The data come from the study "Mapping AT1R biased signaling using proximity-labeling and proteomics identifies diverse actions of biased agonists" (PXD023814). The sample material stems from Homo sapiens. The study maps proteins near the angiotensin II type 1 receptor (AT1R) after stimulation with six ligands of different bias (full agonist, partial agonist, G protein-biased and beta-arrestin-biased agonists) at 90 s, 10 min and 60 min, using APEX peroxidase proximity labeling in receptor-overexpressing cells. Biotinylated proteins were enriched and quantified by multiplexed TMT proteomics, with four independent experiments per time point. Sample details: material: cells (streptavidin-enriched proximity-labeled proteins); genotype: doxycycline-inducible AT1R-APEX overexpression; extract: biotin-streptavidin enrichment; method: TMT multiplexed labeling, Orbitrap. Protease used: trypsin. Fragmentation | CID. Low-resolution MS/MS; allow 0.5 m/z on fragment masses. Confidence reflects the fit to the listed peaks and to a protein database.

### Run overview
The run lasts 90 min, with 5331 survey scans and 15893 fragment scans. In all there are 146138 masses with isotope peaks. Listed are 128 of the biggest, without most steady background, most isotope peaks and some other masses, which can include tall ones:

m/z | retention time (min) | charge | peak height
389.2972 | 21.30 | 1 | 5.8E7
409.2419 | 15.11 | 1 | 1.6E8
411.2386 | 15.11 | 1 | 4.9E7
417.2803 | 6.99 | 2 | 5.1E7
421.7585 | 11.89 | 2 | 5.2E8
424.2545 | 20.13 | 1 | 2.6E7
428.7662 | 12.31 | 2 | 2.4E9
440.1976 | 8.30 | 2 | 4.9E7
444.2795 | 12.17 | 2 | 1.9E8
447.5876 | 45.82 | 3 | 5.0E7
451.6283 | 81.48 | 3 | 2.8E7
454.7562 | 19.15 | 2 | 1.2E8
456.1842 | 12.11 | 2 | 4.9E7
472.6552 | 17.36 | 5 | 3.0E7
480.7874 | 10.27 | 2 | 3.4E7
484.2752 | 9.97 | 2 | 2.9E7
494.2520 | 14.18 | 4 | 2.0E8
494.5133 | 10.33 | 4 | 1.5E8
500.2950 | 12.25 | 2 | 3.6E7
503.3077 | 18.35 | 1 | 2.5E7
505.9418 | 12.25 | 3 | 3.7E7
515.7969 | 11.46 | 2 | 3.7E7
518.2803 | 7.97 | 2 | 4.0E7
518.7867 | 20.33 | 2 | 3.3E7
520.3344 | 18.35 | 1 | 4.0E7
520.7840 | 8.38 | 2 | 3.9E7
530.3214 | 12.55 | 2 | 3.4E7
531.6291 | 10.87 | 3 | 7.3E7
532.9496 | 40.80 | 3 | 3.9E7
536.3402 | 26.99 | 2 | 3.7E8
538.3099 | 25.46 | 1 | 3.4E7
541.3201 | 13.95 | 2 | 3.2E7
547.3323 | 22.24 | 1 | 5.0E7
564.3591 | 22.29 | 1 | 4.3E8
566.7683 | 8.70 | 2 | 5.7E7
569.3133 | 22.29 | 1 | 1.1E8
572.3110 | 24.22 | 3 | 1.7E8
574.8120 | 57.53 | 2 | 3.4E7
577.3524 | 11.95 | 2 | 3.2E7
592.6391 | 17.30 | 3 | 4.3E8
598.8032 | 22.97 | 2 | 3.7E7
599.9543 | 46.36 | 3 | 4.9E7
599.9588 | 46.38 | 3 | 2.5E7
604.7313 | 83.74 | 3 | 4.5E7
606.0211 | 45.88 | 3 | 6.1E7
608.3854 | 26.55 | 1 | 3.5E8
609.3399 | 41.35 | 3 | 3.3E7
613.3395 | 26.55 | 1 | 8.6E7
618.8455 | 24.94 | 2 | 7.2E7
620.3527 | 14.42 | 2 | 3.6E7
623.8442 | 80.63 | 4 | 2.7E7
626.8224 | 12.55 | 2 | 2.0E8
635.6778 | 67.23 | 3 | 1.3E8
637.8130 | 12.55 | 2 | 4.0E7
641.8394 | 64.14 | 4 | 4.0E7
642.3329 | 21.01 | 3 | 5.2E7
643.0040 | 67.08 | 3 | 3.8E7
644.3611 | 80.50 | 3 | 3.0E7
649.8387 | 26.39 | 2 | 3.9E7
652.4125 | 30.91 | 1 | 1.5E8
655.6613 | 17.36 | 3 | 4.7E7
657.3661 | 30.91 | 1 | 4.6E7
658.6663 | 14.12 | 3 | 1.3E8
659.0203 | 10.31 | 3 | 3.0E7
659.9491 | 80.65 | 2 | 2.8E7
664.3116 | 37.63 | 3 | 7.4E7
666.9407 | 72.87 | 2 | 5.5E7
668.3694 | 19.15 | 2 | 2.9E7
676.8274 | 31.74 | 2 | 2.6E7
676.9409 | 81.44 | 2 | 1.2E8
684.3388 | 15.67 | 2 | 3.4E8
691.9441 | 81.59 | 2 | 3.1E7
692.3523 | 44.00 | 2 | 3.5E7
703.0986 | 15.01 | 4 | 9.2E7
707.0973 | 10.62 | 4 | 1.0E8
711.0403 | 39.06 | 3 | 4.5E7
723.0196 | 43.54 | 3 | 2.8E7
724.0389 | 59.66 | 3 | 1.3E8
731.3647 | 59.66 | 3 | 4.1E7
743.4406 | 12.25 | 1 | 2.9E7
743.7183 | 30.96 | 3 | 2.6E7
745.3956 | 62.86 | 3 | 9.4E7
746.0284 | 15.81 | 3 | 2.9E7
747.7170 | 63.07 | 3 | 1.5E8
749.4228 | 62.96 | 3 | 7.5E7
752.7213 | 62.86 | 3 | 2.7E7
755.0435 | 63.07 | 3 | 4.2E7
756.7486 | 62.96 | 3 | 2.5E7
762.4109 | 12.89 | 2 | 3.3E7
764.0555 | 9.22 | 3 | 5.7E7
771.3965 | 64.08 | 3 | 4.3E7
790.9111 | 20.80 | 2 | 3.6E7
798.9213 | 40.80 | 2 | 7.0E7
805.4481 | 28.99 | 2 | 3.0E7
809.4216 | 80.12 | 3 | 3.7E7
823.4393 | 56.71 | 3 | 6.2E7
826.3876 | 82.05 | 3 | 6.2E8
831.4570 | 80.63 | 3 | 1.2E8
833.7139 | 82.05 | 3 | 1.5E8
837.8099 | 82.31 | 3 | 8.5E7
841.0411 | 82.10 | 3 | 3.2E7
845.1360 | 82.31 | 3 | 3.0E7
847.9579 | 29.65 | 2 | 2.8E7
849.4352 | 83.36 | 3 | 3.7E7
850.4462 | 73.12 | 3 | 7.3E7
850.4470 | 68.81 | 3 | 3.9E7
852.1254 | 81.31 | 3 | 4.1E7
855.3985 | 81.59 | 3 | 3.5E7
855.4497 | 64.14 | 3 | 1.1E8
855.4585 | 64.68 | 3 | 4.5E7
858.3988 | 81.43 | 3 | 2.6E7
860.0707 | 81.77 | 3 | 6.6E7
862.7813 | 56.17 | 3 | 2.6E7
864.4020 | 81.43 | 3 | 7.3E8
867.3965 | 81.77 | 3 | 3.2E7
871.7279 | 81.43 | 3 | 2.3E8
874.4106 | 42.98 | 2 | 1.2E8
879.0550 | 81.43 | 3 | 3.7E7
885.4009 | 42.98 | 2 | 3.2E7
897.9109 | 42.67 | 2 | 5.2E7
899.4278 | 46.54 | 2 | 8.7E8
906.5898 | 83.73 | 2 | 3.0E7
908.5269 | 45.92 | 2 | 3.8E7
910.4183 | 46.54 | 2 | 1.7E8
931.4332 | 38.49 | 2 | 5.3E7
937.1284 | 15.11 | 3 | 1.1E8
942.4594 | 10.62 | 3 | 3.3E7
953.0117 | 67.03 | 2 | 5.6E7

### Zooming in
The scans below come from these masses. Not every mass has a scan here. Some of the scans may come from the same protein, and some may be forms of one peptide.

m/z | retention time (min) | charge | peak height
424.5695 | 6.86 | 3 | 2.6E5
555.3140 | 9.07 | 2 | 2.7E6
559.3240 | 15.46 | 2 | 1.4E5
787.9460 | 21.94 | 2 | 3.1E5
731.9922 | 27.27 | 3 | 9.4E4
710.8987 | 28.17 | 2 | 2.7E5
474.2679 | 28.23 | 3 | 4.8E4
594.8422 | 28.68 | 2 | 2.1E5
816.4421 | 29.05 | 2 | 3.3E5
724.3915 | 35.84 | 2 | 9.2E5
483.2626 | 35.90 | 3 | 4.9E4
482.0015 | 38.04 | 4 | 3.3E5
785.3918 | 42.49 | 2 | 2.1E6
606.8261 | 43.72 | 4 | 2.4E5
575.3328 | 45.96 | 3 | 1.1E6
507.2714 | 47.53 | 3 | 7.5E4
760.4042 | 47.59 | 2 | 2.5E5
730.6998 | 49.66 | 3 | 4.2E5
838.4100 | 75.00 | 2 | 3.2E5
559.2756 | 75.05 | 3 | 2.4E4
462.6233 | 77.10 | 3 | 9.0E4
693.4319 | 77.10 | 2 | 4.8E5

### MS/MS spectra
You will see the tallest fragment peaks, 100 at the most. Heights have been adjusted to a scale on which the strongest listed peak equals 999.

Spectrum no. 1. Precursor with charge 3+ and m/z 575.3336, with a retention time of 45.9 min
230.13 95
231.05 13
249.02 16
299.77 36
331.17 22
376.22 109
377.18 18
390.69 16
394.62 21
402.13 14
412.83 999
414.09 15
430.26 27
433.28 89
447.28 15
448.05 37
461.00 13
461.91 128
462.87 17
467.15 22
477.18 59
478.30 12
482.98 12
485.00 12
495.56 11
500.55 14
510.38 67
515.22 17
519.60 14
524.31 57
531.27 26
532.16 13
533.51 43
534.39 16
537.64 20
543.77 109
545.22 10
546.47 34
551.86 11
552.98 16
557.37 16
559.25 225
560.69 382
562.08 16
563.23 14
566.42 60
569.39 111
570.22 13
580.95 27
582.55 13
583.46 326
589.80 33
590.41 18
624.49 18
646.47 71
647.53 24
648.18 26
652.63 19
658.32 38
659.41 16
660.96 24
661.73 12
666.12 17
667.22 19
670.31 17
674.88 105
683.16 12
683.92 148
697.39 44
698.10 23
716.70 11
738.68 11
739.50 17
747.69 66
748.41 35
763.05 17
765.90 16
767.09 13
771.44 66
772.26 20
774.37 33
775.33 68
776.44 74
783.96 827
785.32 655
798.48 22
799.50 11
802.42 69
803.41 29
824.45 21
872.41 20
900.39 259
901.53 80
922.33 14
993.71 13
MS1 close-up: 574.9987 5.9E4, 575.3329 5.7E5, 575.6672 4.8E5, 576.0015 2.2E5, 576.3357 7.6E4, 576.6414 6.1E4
Fragment annotation: no assignments
Proposed sequence: not identified

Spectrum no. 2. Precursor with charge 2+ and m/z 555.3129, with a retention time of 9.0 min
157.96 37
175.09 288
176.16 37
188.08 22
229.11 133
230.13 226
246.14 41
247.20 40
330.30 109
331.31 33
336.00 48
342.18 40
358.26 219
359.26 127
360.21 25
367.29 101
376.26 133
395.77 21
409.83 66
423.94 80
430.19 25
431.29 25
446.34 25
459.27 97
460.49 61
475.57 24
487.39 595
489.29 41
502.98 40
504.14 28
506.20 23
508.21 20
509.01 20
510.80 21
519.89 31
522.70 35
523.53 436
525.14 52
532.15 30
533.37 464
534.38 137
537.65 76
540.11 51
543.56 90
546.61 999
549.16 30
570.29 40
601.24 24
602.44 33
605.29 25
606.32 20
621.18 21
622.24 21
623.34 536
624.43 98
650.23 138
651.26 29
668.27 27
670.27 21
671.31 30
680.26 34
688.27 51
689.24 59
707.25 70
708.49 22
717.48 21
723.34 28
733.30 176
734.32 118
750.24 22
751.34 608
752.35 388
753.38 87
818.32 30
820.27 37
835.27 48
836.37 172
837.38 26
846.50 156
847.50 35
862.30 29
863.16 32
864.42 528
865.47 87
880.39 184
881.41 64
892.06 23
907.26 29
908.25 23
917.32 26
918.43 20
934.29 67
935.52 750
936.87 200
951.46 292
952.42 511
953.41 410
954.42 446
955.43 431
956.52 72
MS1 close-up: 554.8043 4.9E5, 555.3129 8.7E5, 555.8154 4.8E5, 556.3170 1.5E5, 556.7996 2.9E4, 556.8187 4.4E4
Fragment annotation: y1 175.09, y2 246.14, y3 359.26, y5 623.34, y6 752.35, b1 358.26, b2 487.39, b3 650.23, b4 751.34, b5 864.42, b6 935.52, y2-NH3 229.11, y3-NH3 342.18, y5-H2O 605.29, b4-H2O 733.30, b5-H2O 846.50, a1 330.30, a2 459.27, prec-H2O++ 546.61, y3 13C 360.21, y5 13C 624.43, b3 13C 651.26, y6 13C 753.38, b5 13C 865.47
Proposed sequence: [TMT6plex]-QEYTIAR, 0.99

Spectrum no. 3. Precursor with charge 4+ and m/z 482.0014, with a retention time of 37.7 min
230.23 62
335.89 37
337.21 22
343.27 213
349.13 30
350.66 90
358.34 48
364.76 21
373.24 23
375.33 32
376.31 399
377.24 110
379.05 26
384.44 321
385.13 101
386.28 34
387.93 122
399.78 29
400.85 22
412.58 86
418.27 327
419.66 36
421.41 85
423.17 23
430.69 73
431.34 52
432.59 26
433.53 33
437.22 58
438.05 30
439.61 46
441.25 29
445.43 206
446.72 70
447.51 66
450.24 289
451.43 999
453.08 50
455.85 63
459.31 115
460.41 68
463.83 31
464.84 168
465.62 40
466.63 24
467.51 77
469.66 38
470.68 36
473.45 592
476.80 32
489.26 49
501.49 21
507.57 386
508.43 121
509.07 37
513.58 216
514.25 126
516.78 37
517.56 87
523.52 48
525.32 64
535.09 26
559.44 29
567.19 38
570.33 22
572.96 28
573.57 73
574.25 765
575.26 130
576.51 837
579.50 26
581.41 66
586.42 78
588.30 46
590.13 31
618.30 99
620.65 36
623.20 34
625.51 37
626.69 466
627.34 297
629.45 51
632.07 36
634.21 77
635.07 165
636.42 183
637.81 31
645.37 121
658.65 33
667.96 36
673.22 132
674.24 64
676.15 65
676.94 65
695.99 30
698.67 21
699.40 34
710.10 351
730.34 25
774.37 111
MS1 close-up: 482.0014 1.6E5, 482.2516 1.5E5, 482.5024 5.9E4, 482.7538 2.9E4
Fragment annotation: y1 376.31, y5++ 450.24, y7++ 576.51, y8++ 626.69, y8+++ 418.27, y9+++ 451.43, b3 459.31, b4 574.25, b5 673.22, b6 774.37, b6++ 387.93, b8++ 514.25, b11++ 710.10, a5 645.37, y6++ or y2 507.57, y1 13C 377.24, b4 13C 575.26, b5 13C 674.24
Proposed sequence: [TMT6plex]-GTADVTHDLQEMK[TMT6plex], carrying a sodium ion in place of a proton (+21.982 Da) at an undetermined site, 0.90

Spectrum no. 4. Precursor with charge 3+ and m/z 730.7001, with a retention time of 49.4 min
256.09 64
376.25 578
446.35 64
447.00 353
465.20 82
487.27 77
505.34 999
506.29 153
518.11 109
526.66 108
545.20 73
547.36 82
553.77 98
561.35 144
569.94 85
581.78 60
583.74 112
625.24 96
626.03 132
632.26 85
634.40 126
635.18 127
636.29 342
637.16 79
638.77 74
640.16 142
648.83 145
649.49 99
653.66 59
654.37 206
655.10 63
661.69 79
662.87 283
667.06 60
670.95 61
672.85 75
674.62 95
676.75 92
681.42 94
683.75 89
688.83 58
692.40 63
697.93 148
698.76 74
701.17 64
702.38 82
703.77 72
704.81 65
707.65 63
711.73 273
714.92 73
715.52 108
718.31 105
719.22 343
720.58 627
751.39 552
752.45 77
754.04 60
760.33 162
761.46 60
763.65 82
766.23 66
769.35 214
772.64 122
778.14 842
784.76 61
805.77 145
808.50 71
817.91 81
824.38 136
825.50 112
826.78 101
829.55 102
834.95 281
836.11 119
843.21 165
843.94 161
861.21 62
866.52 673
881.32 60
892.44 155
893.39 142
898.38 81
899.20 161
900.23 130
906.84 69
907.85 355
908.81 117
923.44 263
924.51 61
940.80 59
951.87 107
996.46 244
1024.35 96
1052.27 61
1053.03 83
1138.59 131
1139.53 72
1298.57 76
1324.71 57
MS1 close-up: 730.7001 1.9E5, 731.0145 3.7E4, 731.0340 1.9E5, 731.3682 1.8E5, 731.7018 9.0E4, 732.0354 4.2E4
Fragment annotation: no assignments
Proposed sequence: no confident match

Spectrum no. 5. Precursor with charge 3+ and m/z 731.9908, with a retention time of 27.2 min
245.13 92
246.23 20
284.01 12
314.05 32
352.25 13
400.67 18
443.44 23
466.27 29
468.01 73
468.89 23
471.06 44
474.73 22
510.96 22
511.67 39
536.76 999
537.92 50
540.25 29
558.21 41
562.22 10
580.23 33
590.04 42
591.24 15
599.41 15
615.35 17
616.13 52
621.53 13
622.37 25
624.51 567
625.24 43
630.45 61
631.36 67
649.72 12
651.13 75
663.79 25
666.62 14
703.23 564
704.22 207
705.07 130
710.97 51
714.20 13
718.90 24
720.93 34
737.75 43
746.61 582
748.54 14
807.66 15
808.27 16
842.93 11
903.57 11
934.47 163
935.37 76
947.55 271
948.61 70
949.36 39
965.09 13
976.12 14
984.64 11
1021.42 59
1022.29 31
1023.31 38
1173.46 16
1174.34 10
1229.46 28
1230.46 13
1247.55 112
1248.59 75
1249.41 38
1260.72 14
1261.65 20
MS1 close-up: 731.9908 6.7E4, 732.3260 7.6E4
Fragment annotation: y3 466.27, y4 580.23, y5 651.13, y8 934.47, y8++ 468.01, y9 1021.42, y11 1247.55, y11++ 624.51, y13++ 746.61, b4 703.23, b6 947.55, y11-H2O 1229.46, b4 13C 704.22, y8 13C 935.37, b6 13C 948.61, y9 13C 1022.29, y11-H2O 13C 1230.46, y11 13C 1248.59
Proposed sequence: [TMT6plex]-C[Carbamidomethyl]EALPM[Oxidation]PESPDAANC[Carbamidomethyl]MR, 0.99

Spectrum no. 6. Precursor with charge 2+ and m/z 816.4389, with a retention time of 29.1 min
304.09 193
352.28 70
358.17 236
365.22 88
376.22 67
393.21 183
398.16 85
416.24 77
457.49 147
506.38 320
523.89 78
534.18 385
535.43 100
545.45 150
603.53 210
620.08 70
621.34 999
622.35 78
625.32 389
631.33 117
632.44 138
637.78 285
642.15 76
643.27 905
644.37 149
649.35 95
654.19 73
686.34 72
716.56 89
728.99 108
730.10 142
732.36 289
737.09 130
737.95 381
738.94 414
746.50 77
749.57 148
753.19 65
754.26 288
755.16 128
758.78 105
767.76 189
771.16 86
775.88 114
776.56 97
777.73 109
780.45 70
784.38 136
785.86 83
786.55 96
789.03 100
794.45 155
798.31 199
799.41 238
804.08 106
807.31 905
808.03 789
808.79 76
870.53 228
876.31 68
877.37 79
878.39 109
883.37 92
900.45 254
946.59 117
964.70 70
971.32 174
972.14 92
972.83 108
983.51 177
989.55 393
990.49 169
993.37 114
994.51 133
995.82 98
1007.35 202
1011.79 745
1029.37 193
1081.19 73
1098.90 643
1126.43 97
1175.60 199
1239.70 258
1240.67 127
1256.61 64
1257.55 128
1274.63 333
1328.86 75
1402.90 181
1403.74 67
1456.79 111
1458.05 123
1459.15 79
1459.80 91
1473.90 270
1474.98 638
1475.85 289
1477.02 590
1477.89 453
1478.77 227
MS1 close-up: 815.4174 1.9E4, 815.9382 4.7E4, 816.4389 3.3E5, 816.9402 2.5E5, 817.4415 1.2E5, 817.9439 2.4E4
Fragment annotation: no assignments
Proposed sequence: none found

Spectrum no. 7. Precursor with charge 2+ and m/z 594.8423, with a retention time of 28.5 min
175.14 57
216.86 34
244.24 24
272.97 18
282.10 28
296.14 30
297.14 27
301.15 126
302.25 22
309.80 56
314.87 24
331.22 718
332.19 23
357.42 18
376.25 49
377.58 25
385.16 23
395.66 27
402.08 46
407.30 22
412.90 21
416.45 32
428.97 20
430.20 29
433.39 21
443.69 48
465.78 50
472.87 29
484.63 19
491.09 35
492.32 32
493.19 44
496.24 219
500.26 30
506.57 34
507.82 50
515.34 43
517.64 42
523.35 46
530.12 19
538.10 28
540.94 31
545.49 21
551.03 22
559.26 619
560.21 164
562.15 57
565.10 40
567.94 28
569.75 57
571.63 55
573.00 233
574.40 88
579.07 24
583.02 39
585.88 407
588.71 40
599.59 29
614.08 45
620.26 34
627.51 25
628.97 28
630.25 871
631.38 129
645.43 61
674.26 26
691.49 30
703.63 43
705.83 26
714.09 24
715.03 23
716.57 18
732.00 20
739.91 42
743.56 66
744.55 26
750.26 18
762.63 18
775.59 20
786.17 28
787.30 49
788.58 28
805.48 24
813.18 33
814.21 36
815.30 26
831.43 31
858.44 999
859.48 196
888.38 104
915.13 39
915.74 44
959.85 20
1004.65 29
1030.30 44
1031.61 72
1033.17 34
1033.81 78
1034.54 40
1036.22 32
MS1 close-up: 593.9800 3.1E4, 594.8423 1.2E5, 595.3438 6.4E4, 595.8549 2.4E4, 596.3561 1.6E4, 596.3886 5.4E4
Fragment annotation: y1 175.14, y3 331.22, y5 559.26, y6 674.26, y7 787.30, y8 888.38, b1 301.15, b2 402.08, b3 515.34, b4 630.25, b6 858.44, prec-H2O++ 585.88, y5 13C 560.21, b4 13C 631.38, b6 13C 859.48
Proposed sequence: [TMT6plex]-ATLDIDGVR, 0.99

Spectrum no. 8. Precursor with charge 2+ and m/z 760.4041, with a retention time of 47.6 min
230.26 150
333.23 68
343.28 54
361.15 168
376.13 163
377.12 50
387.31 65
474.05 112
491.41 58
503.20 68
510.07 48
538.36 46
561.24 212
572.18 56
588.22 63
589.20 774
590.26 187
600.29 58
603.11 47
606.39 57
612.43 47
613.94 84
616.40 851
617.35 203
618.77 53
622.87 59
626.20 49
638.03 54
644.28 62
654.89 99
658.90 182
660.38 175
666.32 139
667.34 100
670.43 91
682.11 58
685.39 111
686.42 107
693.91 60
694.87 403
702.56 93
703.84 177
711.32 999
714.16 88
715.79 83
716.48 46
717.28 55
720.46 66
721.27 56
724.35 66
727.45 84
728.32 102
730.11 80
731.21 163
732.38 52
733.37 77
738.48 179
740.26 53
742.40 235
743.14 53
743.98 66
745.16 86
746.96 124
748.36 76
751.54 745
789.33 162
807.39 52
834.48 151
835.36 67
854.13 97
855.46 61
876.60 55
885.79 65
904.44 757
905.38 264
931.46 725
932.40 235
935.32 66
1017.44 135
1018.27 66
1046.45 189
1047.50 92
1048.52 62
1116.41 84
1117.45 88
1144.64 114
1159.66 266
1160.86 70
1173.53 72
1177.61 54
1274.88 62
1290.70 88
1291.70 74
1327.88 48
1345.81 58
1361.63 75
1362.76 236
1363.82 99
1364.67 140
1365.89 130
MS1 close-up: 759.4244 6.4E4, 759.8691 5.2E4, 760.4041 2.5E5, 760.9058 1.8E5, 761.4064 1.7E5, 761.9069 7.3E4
Fragment annotation: y5 503.20, y6 616.40, y7 731.21, y9 931.46, y10 1046.45, y11 1159.66, b1 361.15, b2 474.05, b3 589.20, b4 660.38, b5 789.33, b6 904.44, b7 1017.44, b8 1116.41, b9 1173.53, b11 1345.81, a1 333.23, a3 561.24, prec-H2O++ 751.54, b3 13C 590.26, y6 13C 617.35, y7 13C 732.38, b6 13C 905.38, y9 13C 932.40, b7 13C 1018.27, y10 13C 1047.50
Proposed sequence: [TMT6plex]-MLDAEDIVGTAR, 0.99

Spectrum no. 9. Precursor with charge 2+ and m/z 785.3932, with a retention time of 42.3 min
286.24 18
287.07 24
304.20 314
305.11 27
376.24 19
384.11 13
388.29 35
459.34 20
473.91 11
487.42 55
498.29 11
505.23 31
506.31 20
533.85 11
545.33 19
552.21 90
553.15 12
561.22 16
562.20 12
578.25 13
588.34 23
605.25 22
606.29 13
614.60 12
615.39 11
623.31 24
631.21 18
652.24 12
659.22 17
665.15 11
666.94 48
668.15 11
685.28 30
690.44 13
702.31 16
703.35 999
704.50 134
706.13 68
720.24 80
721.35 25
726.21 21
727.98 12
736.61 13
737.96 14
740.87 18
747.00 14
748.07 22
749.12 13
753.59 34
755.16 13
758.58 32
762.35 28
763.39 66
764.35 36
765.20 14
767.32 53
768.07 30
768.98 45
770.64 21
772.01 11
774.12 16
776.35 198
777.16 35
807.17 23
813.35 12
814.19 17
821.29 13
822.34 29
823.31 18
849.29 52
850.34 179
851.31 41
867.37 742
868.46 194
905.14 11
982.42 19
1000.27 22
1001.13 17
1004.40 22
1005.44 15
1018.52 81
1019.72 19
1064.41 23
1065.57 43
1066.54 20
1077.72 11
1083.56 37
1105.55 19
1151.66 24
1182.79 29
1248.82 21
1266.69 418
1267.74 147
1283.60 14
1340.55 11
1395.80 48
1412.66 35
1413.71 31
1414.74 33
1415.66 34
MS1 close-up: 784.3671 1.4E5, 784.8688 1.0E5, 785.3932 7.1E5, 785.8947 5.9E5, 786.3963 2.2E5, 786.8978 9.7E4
Fragment annotation: y2 304.20, y5 623.31, y6 720.24, y7 867.37, y9 1083.56, b2 388.29, b3 487.42, b4 588.34, b5 703.35, b8 1004.40, b9 1151.66, b10 1266.69, b11 1395.80, y5-H2O 605.25, y7-H2O 849.29, y9-H2O 1065.57, b5-H2O 685.28, b6 or y7-NH3 850.34, prec-H2O++ 776.35, b5 13C 704.50, y6 13C 721.35, y7 13C 868.46, b8 13C 1005.44, b10 13C 1267.74
Proposed sequence: [TMT6plex]-GTVTDFPGFDER, 0.99

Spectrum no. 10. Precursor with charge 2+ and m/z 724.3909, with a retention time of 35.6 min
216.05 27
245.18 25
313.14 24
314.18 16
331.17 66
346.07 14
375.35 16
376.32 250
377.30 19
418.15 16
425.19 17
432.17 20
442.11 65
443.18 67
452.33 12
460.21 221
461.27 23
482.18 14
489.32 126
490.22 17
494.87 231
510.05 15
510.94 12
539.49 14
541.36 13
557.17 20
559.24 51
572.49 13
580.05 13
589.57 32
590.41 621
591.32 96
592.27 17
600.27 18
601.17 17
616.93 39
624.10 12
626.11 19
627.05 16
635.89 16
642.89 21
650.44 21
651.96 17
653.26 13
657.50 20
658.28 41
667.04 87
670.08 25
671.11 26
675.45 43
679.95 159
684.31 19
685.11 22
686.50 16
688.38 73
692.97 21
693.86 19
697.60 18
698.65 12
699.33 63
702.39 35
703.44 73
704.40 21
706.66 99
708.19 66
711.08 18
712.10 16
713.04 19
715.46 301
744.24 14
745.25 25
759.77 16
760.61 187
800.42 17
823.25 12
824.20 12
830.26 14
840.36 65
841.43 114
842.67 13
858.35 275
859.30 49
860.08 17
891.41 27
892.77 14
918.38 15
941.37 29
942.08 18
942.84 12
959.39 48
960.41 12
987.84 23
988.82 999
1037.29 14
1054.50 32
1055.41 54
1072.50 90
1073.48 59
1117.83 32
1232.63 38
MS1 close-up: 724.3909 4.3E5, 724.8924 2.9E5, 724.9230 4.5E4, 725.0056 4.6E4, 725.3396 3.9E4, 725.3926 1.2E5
Fragment annotation: y1 376.32, y2 489.32, y3 590.41, y4 703.44, y5 760.61, y7 988.82, y7++ 494.87, y8 1117.83, y9 1232.63, y9++ 616.93, b2 216.05, b3 331.17, b4 460.21, b6 688.38, b7 745.25, b8 858.35, b9 959.39, b10 1072.50, b3-H2O 313.14, b4-H2O 442.11, b4-NH3 443.18, b8-H2O 840.36, b8-NH3 841.43, b9-H2O 941.37, b10-H2O 1054.50, b10-NH3 1055.41, prec-H2O++ 715.46, y1 13C 377.30, b4 13C 461.27, y2 13C 490.22, y3 13C 591.32, y4 13C 704.40, b8 13C 859.30, b9 13C 960.41, b10 13C 1073.48
Proposed sequence: NTDEPMGITLK[TMT6plex], 0.99

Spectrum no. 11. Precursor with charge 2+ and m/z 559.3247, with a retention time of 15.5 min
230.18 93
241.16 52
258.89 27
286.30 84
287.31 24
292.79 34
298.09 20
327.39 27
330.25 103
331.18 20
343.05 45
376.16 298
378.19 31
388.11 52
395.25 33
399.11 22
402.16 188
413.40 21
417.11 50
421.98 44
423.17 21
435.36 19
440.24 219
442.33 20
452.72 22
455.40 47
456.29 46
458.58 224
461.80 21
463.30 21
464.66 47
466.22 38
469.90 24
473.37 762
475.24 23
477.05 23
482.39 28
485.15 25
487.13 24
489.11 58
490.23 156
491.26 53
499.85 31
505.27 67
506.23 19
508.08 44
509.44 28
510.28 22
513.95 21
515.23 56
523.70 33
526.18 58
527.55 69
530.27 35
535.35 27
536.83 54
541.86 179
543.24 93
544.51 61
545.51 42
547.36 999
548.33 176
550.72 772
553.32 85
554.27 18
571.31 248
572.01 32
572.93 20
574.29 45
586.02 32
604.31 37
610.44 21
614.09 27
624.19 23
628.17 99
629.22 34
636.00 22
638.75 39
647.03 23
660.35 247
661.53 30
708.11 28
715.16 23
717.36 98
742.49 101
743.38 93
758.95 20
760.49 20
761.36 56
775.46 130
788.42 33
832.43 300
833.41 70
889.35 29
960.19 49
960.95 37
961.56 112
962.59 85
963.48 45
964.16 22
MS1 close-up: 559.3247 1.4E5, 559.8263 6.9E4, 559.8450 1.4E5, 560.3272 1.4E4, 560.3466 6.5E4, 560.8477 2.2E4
Fragment annotation: y1 376.16, y2 490.23, y3 547.36, y4 660.35, y5 775.46, y6 832.43, y7++ 473.37, b3 286.30, b6 571.31, b7 628.17, b8 742.49, b5-H2O 440.24, b6-H2O 553.32, prec-H2O++ 550.72, y2 13C 491.26, y3 13C 548.33, b6-H2O 13C 554.27, b7 13C 629.22, y4 13C 661.53, y6 13C 833.41
Proposed sequence: TALGDIGNK[TMT6plex], 0.99

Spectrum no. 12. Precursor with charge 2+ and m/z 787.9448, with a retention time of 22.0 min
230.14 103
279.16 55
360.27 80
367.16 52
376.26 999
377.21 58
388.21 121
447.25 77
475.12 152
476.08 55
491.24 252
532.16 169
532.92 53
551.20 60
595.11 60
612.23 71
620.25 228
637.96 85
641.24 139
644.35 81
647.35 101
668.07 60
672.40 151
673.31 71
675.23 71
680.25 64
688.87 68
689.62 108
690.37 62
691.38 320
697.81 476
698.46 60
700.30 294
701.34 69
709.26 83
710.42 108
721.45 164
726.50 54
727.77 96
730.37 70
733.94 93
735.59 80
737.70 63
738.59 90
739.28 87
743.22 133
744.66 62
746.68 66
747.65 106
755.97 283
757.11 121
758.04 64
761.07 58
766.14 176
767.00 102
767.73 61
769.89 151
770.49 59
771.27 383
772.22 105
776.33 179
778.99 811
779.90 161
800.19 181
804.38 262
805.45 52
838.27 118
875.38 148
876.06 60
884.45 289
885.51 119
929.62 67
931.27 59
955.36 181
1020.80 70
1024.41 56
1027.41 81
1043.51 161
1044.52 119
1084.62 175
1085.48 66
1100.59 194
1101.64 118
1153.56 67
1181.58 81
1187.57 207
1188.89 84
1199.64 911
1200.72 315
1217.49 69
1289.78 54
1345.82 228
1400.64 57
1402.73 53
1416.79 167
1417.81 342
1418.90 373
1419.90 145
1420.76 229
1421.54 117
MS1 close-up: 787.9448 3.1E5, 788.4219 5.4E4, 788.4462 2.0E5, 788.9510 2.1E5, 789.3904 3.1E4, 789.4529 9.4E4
Fragment annotation: y1 376.26, y2 491.24, y3 620.25, y4 691.38, y5 804.38, y6 875.38, y8 1043.51, y9 1100.59, y10 1187.57, b2 388.21, b3 475.12, b4 532.16, b6 700.30, b7 771.27, b8 884.45, b9 955.36, b10 1084.62, b11 1199.64, b5-NH3 612.23, b11-H2O 1181.58, a2 360.27, a3 447.25, prec-H2O++ 778.99, y1 13C 377.21, b3 13C 476.08, b6 13C 701.34, b7 13C 772.22, y5 13C 805.45, b8 13C 885.51, y8 13C 1044.52, b10 13C 1085.48, y9 13C 1101.64, b11 13C 1200.72
Proposed sequence: [TMT6plex]-GTSGPAALAEDK[TMT6plex], 0.99

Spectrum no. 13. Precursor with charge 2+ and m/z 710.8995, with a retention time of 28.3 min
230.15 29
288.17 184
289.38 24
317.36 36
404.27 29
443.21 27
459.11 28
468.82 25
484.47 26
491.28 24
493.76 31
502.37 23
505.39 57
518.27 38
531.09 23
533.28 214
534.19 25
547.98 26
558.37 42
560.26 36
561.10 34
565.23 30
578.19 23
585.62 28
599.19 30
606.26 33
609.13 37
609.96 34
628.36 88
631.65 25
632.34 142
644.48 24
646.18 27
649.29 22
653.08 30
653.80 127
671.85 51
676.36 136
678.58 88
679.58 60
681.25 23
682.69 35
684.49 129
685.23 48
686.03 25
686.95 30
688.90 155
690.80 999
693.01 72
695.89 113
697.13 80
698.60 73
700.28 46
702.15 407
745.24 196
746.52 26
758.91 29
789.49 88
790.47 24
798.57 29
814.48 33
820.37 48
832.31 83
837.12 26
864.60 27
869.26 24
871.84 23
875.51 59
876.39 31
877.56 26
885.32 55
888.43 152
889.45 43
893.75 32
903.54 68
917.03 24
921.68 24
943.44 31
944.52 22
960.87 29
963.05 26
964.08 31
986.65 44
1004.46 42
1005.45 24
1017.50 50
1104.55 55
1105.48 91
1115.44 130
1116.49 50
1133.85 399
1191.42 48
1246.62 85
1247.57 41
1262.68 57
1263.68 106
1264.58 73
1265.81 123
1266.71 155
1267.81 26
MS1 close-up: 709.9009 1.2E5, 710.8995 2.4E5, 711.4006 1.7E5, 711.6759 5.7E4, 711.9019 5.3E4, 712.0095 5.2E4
Fragment annotation: y2 288.17, y4 518.27, y6 676.36, y7 789.49, y8 888.43, y9 1017.50, y10 1104.55, b2 404.27, b3 533.28, b4 632.34, b6 832.31, b7 903.54, b8 1004.46, b10 1246.62, b6-H2O 814.48, a7 875.51, prec-H2O++ 702.15, b3 13C 534.19, y7 13C 790.47, y8 13C 889.45, b8 13C 1005.45, b10 13C 1247.57
Proposed sequence: [TMT6plex]-SSEVLSATELR, 0.99

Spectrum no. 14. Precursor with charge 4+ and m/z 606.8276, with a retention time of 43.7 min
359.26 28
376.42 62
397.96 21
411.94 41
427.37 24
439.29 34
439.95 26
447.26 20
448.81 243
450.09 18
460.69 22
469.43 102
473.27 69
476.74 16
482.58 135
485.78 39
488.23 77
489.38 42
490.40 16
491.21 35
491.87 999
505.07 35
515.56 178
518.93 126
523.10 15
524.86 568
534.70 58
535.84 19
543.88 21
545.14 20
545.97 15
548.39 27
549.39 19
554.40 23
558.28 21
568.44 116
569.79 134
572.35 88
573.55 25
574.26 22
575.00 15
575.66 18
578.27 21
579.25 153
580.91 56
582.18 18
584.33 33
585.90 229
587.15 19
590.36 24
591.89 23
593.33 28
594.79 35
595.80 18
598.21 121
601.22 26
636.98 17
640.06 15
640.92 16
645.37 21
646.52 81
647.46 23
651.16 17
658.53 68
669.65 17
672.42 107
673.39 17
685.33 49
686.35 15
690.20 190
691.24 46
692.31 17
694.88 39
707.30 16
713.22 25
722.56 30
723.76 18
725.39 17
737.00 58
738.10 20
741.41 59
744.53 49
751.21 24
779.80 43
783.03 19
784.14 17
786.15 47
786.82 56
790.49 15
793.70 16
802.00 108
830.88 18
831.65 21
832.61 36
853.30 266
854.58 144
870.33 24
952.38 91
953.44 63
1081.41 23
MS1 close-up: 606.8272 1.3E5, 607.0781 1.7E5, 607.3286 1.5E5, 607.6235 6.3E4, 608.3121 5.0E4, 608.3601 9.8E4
Fragment annotation: y3 359.26, y4 488.23, y6 690.20, y7 853.30, y8 952.38, y9 1081.41, y11++ 645.37, y14++ 802.00, b3 584.33, b4 685.33, b6++ 469.43, b7++ 518.93, b8++ 568.44, b10++ 672.42, b10+++ 448.81, b11+++ 491.87, b12+++ 524.86, b13+++ 579.25, b15+++ 646.52, b4 13C 686.35, y6 13C 691.24, y8 13C 953.44
Proposed sequence: [TMT6plex]-LLQTHDVVAHEVYSDEALR, 0.99

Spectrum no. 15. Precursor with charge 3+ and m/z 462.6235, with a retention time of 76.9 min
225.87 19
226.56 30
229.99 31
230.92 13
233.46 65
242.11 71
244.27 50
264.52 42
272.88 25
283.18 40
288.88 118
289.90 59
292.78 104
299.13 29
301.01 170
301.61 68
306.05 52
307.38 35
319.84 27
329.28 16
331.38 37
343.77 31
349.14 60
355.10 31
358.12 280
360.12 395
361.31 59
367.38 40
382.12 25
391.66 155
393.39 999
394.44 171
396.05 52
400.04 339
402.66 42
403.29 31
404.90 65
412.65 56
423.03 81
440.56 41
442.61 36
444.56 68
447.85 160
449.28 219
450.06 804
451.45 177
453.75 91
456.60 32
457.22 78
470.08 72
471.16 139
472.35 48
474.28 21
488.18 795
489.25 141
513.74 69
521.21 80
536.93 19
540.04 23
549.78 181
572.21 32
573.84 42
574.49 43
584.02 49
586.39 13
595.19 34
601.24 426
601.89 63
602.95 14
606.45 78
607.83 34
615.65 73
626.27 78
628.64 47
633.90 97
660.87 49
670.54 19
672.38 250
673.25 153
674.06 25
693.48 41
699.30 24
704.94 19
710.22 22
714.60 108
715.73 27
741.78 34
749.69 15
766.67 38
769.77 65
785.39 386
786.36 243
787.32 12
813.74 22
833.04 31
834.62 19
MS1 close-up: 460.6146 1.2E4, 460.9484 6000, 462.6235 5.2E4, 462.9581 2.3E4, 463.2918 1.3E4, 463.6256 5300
Fragment annotation: y3 360.12, y4 488.18, y5 601.24, y5++ 301.01, y6++ 358.12, b2 474.28, b4 672.38, b5 785.39, b5++ 393.39, b6++ 450.06, b8++ 549.78, y4-NH3 471.16, y3 13C 361.31, y4-NH3 13C 472.35, y4 13C 489.25, b5 13C 786.36
Proposed sequence: [TMT6plex]-MLVVLLQANR, 0.99

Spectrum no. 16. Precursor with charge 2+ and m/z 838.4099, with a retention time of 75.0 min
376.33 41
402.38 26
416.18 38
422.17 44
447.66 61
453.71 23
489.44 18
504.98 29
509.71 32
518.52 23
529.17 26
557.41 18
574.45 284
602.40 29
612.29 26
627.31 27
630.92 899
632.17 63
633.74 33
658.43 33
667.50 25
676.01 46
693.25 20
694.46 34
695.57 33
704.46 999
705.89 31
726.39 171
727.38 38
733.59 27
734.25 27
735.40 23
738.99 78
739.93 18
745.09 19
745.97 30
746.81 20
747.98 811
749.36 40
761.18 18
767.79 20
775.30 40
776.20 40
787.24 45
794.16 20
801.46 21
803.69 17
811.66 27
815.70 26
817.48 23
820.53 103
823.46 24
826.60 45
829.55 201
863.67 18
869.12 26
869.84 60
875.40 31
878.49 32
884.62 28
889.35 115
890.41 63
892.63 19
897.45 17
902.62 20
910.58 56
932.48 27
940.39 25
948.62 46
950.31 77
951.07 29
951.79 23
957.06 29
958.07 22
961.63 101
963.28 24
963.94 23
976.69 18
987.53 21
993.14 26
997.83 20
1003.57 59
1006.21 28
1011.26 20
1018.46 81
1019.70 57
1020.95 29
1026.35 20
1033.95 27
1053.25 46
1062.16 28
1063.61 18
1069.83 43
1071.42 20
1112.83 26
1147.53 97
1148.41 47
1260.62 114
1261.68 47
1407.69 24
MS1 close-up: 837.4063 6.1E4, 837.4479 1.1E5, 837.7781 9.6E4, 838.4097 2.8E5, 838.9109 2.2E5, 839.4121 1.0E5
Fragment annotation: y3 416.18, y4 529.17, y5 658.43, y6 787.24, y7 950.31, b4 627.31, b5 726.39, b6 889.35, b7 1018.46, b8 1147.53, b9 1260.62, b10 1407.69, y7-H2O 932.48, prec-H2O++ 829.55, b5 13C 727.38, b6 13C 890.41, b8 13C 1148.41, b9 13C 1261.68
Proposed sequence: [TMT6plex]-GDPQVYEELFSY, 0.90

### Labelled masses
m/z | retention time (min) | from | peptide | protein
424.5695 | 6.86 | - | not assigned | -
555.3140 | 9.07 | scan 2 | [TMT6plex]-QEYTIAR | ROR2
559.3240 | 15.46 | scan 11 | TALGDIGNK[TMT6plex] | CCNB1
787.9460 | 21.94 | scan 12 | [TMT6plex]-GTSGPAALAEDK[TMT6plex] | TUB
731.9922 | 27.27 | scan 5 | [TMT6plex]-C[Carbamidomethyl]EALPM[Oxidation]PESPDAANC[Carbamidomethyl]MR | ROR2
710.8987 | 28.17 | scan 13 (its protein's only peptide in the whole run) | [TMT6plex]-SSEVLSATELR | KAZN (rests on one peptide)
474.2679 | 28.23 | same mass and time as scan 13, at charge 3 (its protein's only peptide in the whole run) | [TMT6plex]-SSEVLSATELR | KAZN (rests on one peptide)
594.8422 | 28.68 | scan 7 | [TMT6plex]-ATLDIDGVR | GPHN
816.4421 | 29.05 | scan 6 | not assigned | -
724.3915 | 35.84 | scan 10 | NTDEPMGITLK[TMT6plex] | CASK
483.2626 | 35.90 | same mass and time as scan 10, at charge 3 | NTDEPMGITLK[TMT6plex] | CASK
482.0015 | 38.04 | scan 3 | [TMT6plex]-GTADVTHDLQEMK[TMT6plex] and a sodium ion in place of a proton (+21.982 Da), position not fixed by the fragments | SLC2A1
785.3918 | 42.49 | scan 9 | [TMT6plex]-GTVTDFPGFDER | ANXA5
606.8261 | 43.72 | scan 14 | [TMT6plex]-LLQTHDVVAHEVYSDEALR | CASK
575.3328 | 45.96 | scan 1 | not assigned | -
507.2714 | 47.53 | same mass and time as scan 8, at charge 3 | [TMT6plex]-MLDAEDIVGTAR | ACTN1
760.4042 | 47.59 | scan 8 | [TMT6plex]-MLDAEDIVGTAR | ACTN1
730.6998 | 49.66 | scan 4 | not assigned | -
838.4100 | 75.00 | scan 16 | [TMT6plex]-GDPQVYEELFSY | EIF3L
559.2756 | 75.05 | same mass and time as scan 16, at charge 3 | [TMT6plex]-GDPQVYEELFSY | EIF3L
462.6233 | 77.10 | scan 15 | [TMT6plex]-MLVVLLQANR | ANXA5
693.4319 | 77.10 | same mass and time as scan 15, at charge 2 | [TMT6plex]-MLVVLLQANR | ANXA5

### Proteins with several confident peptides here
- Scans 2 and 5: 2 peptides of Tyrosine-protein kinase transmembrane receptor ROR2 (ROR2, Q01974). These scans cover residues 266-272 and 286-302 of its 943 residues.
- Scans 9 and 15: 2 peptides of Annexin A5 (ANXA5, P08758). These scans cover residues 7-18 and 152-161 of its 320 residues.
- Scans 10 and 14: 2 peptides of Peripheral plasma membrane protein CASK (CASK, O14936). These scans cover residues 440-458 and 496-506 of its 926 residues.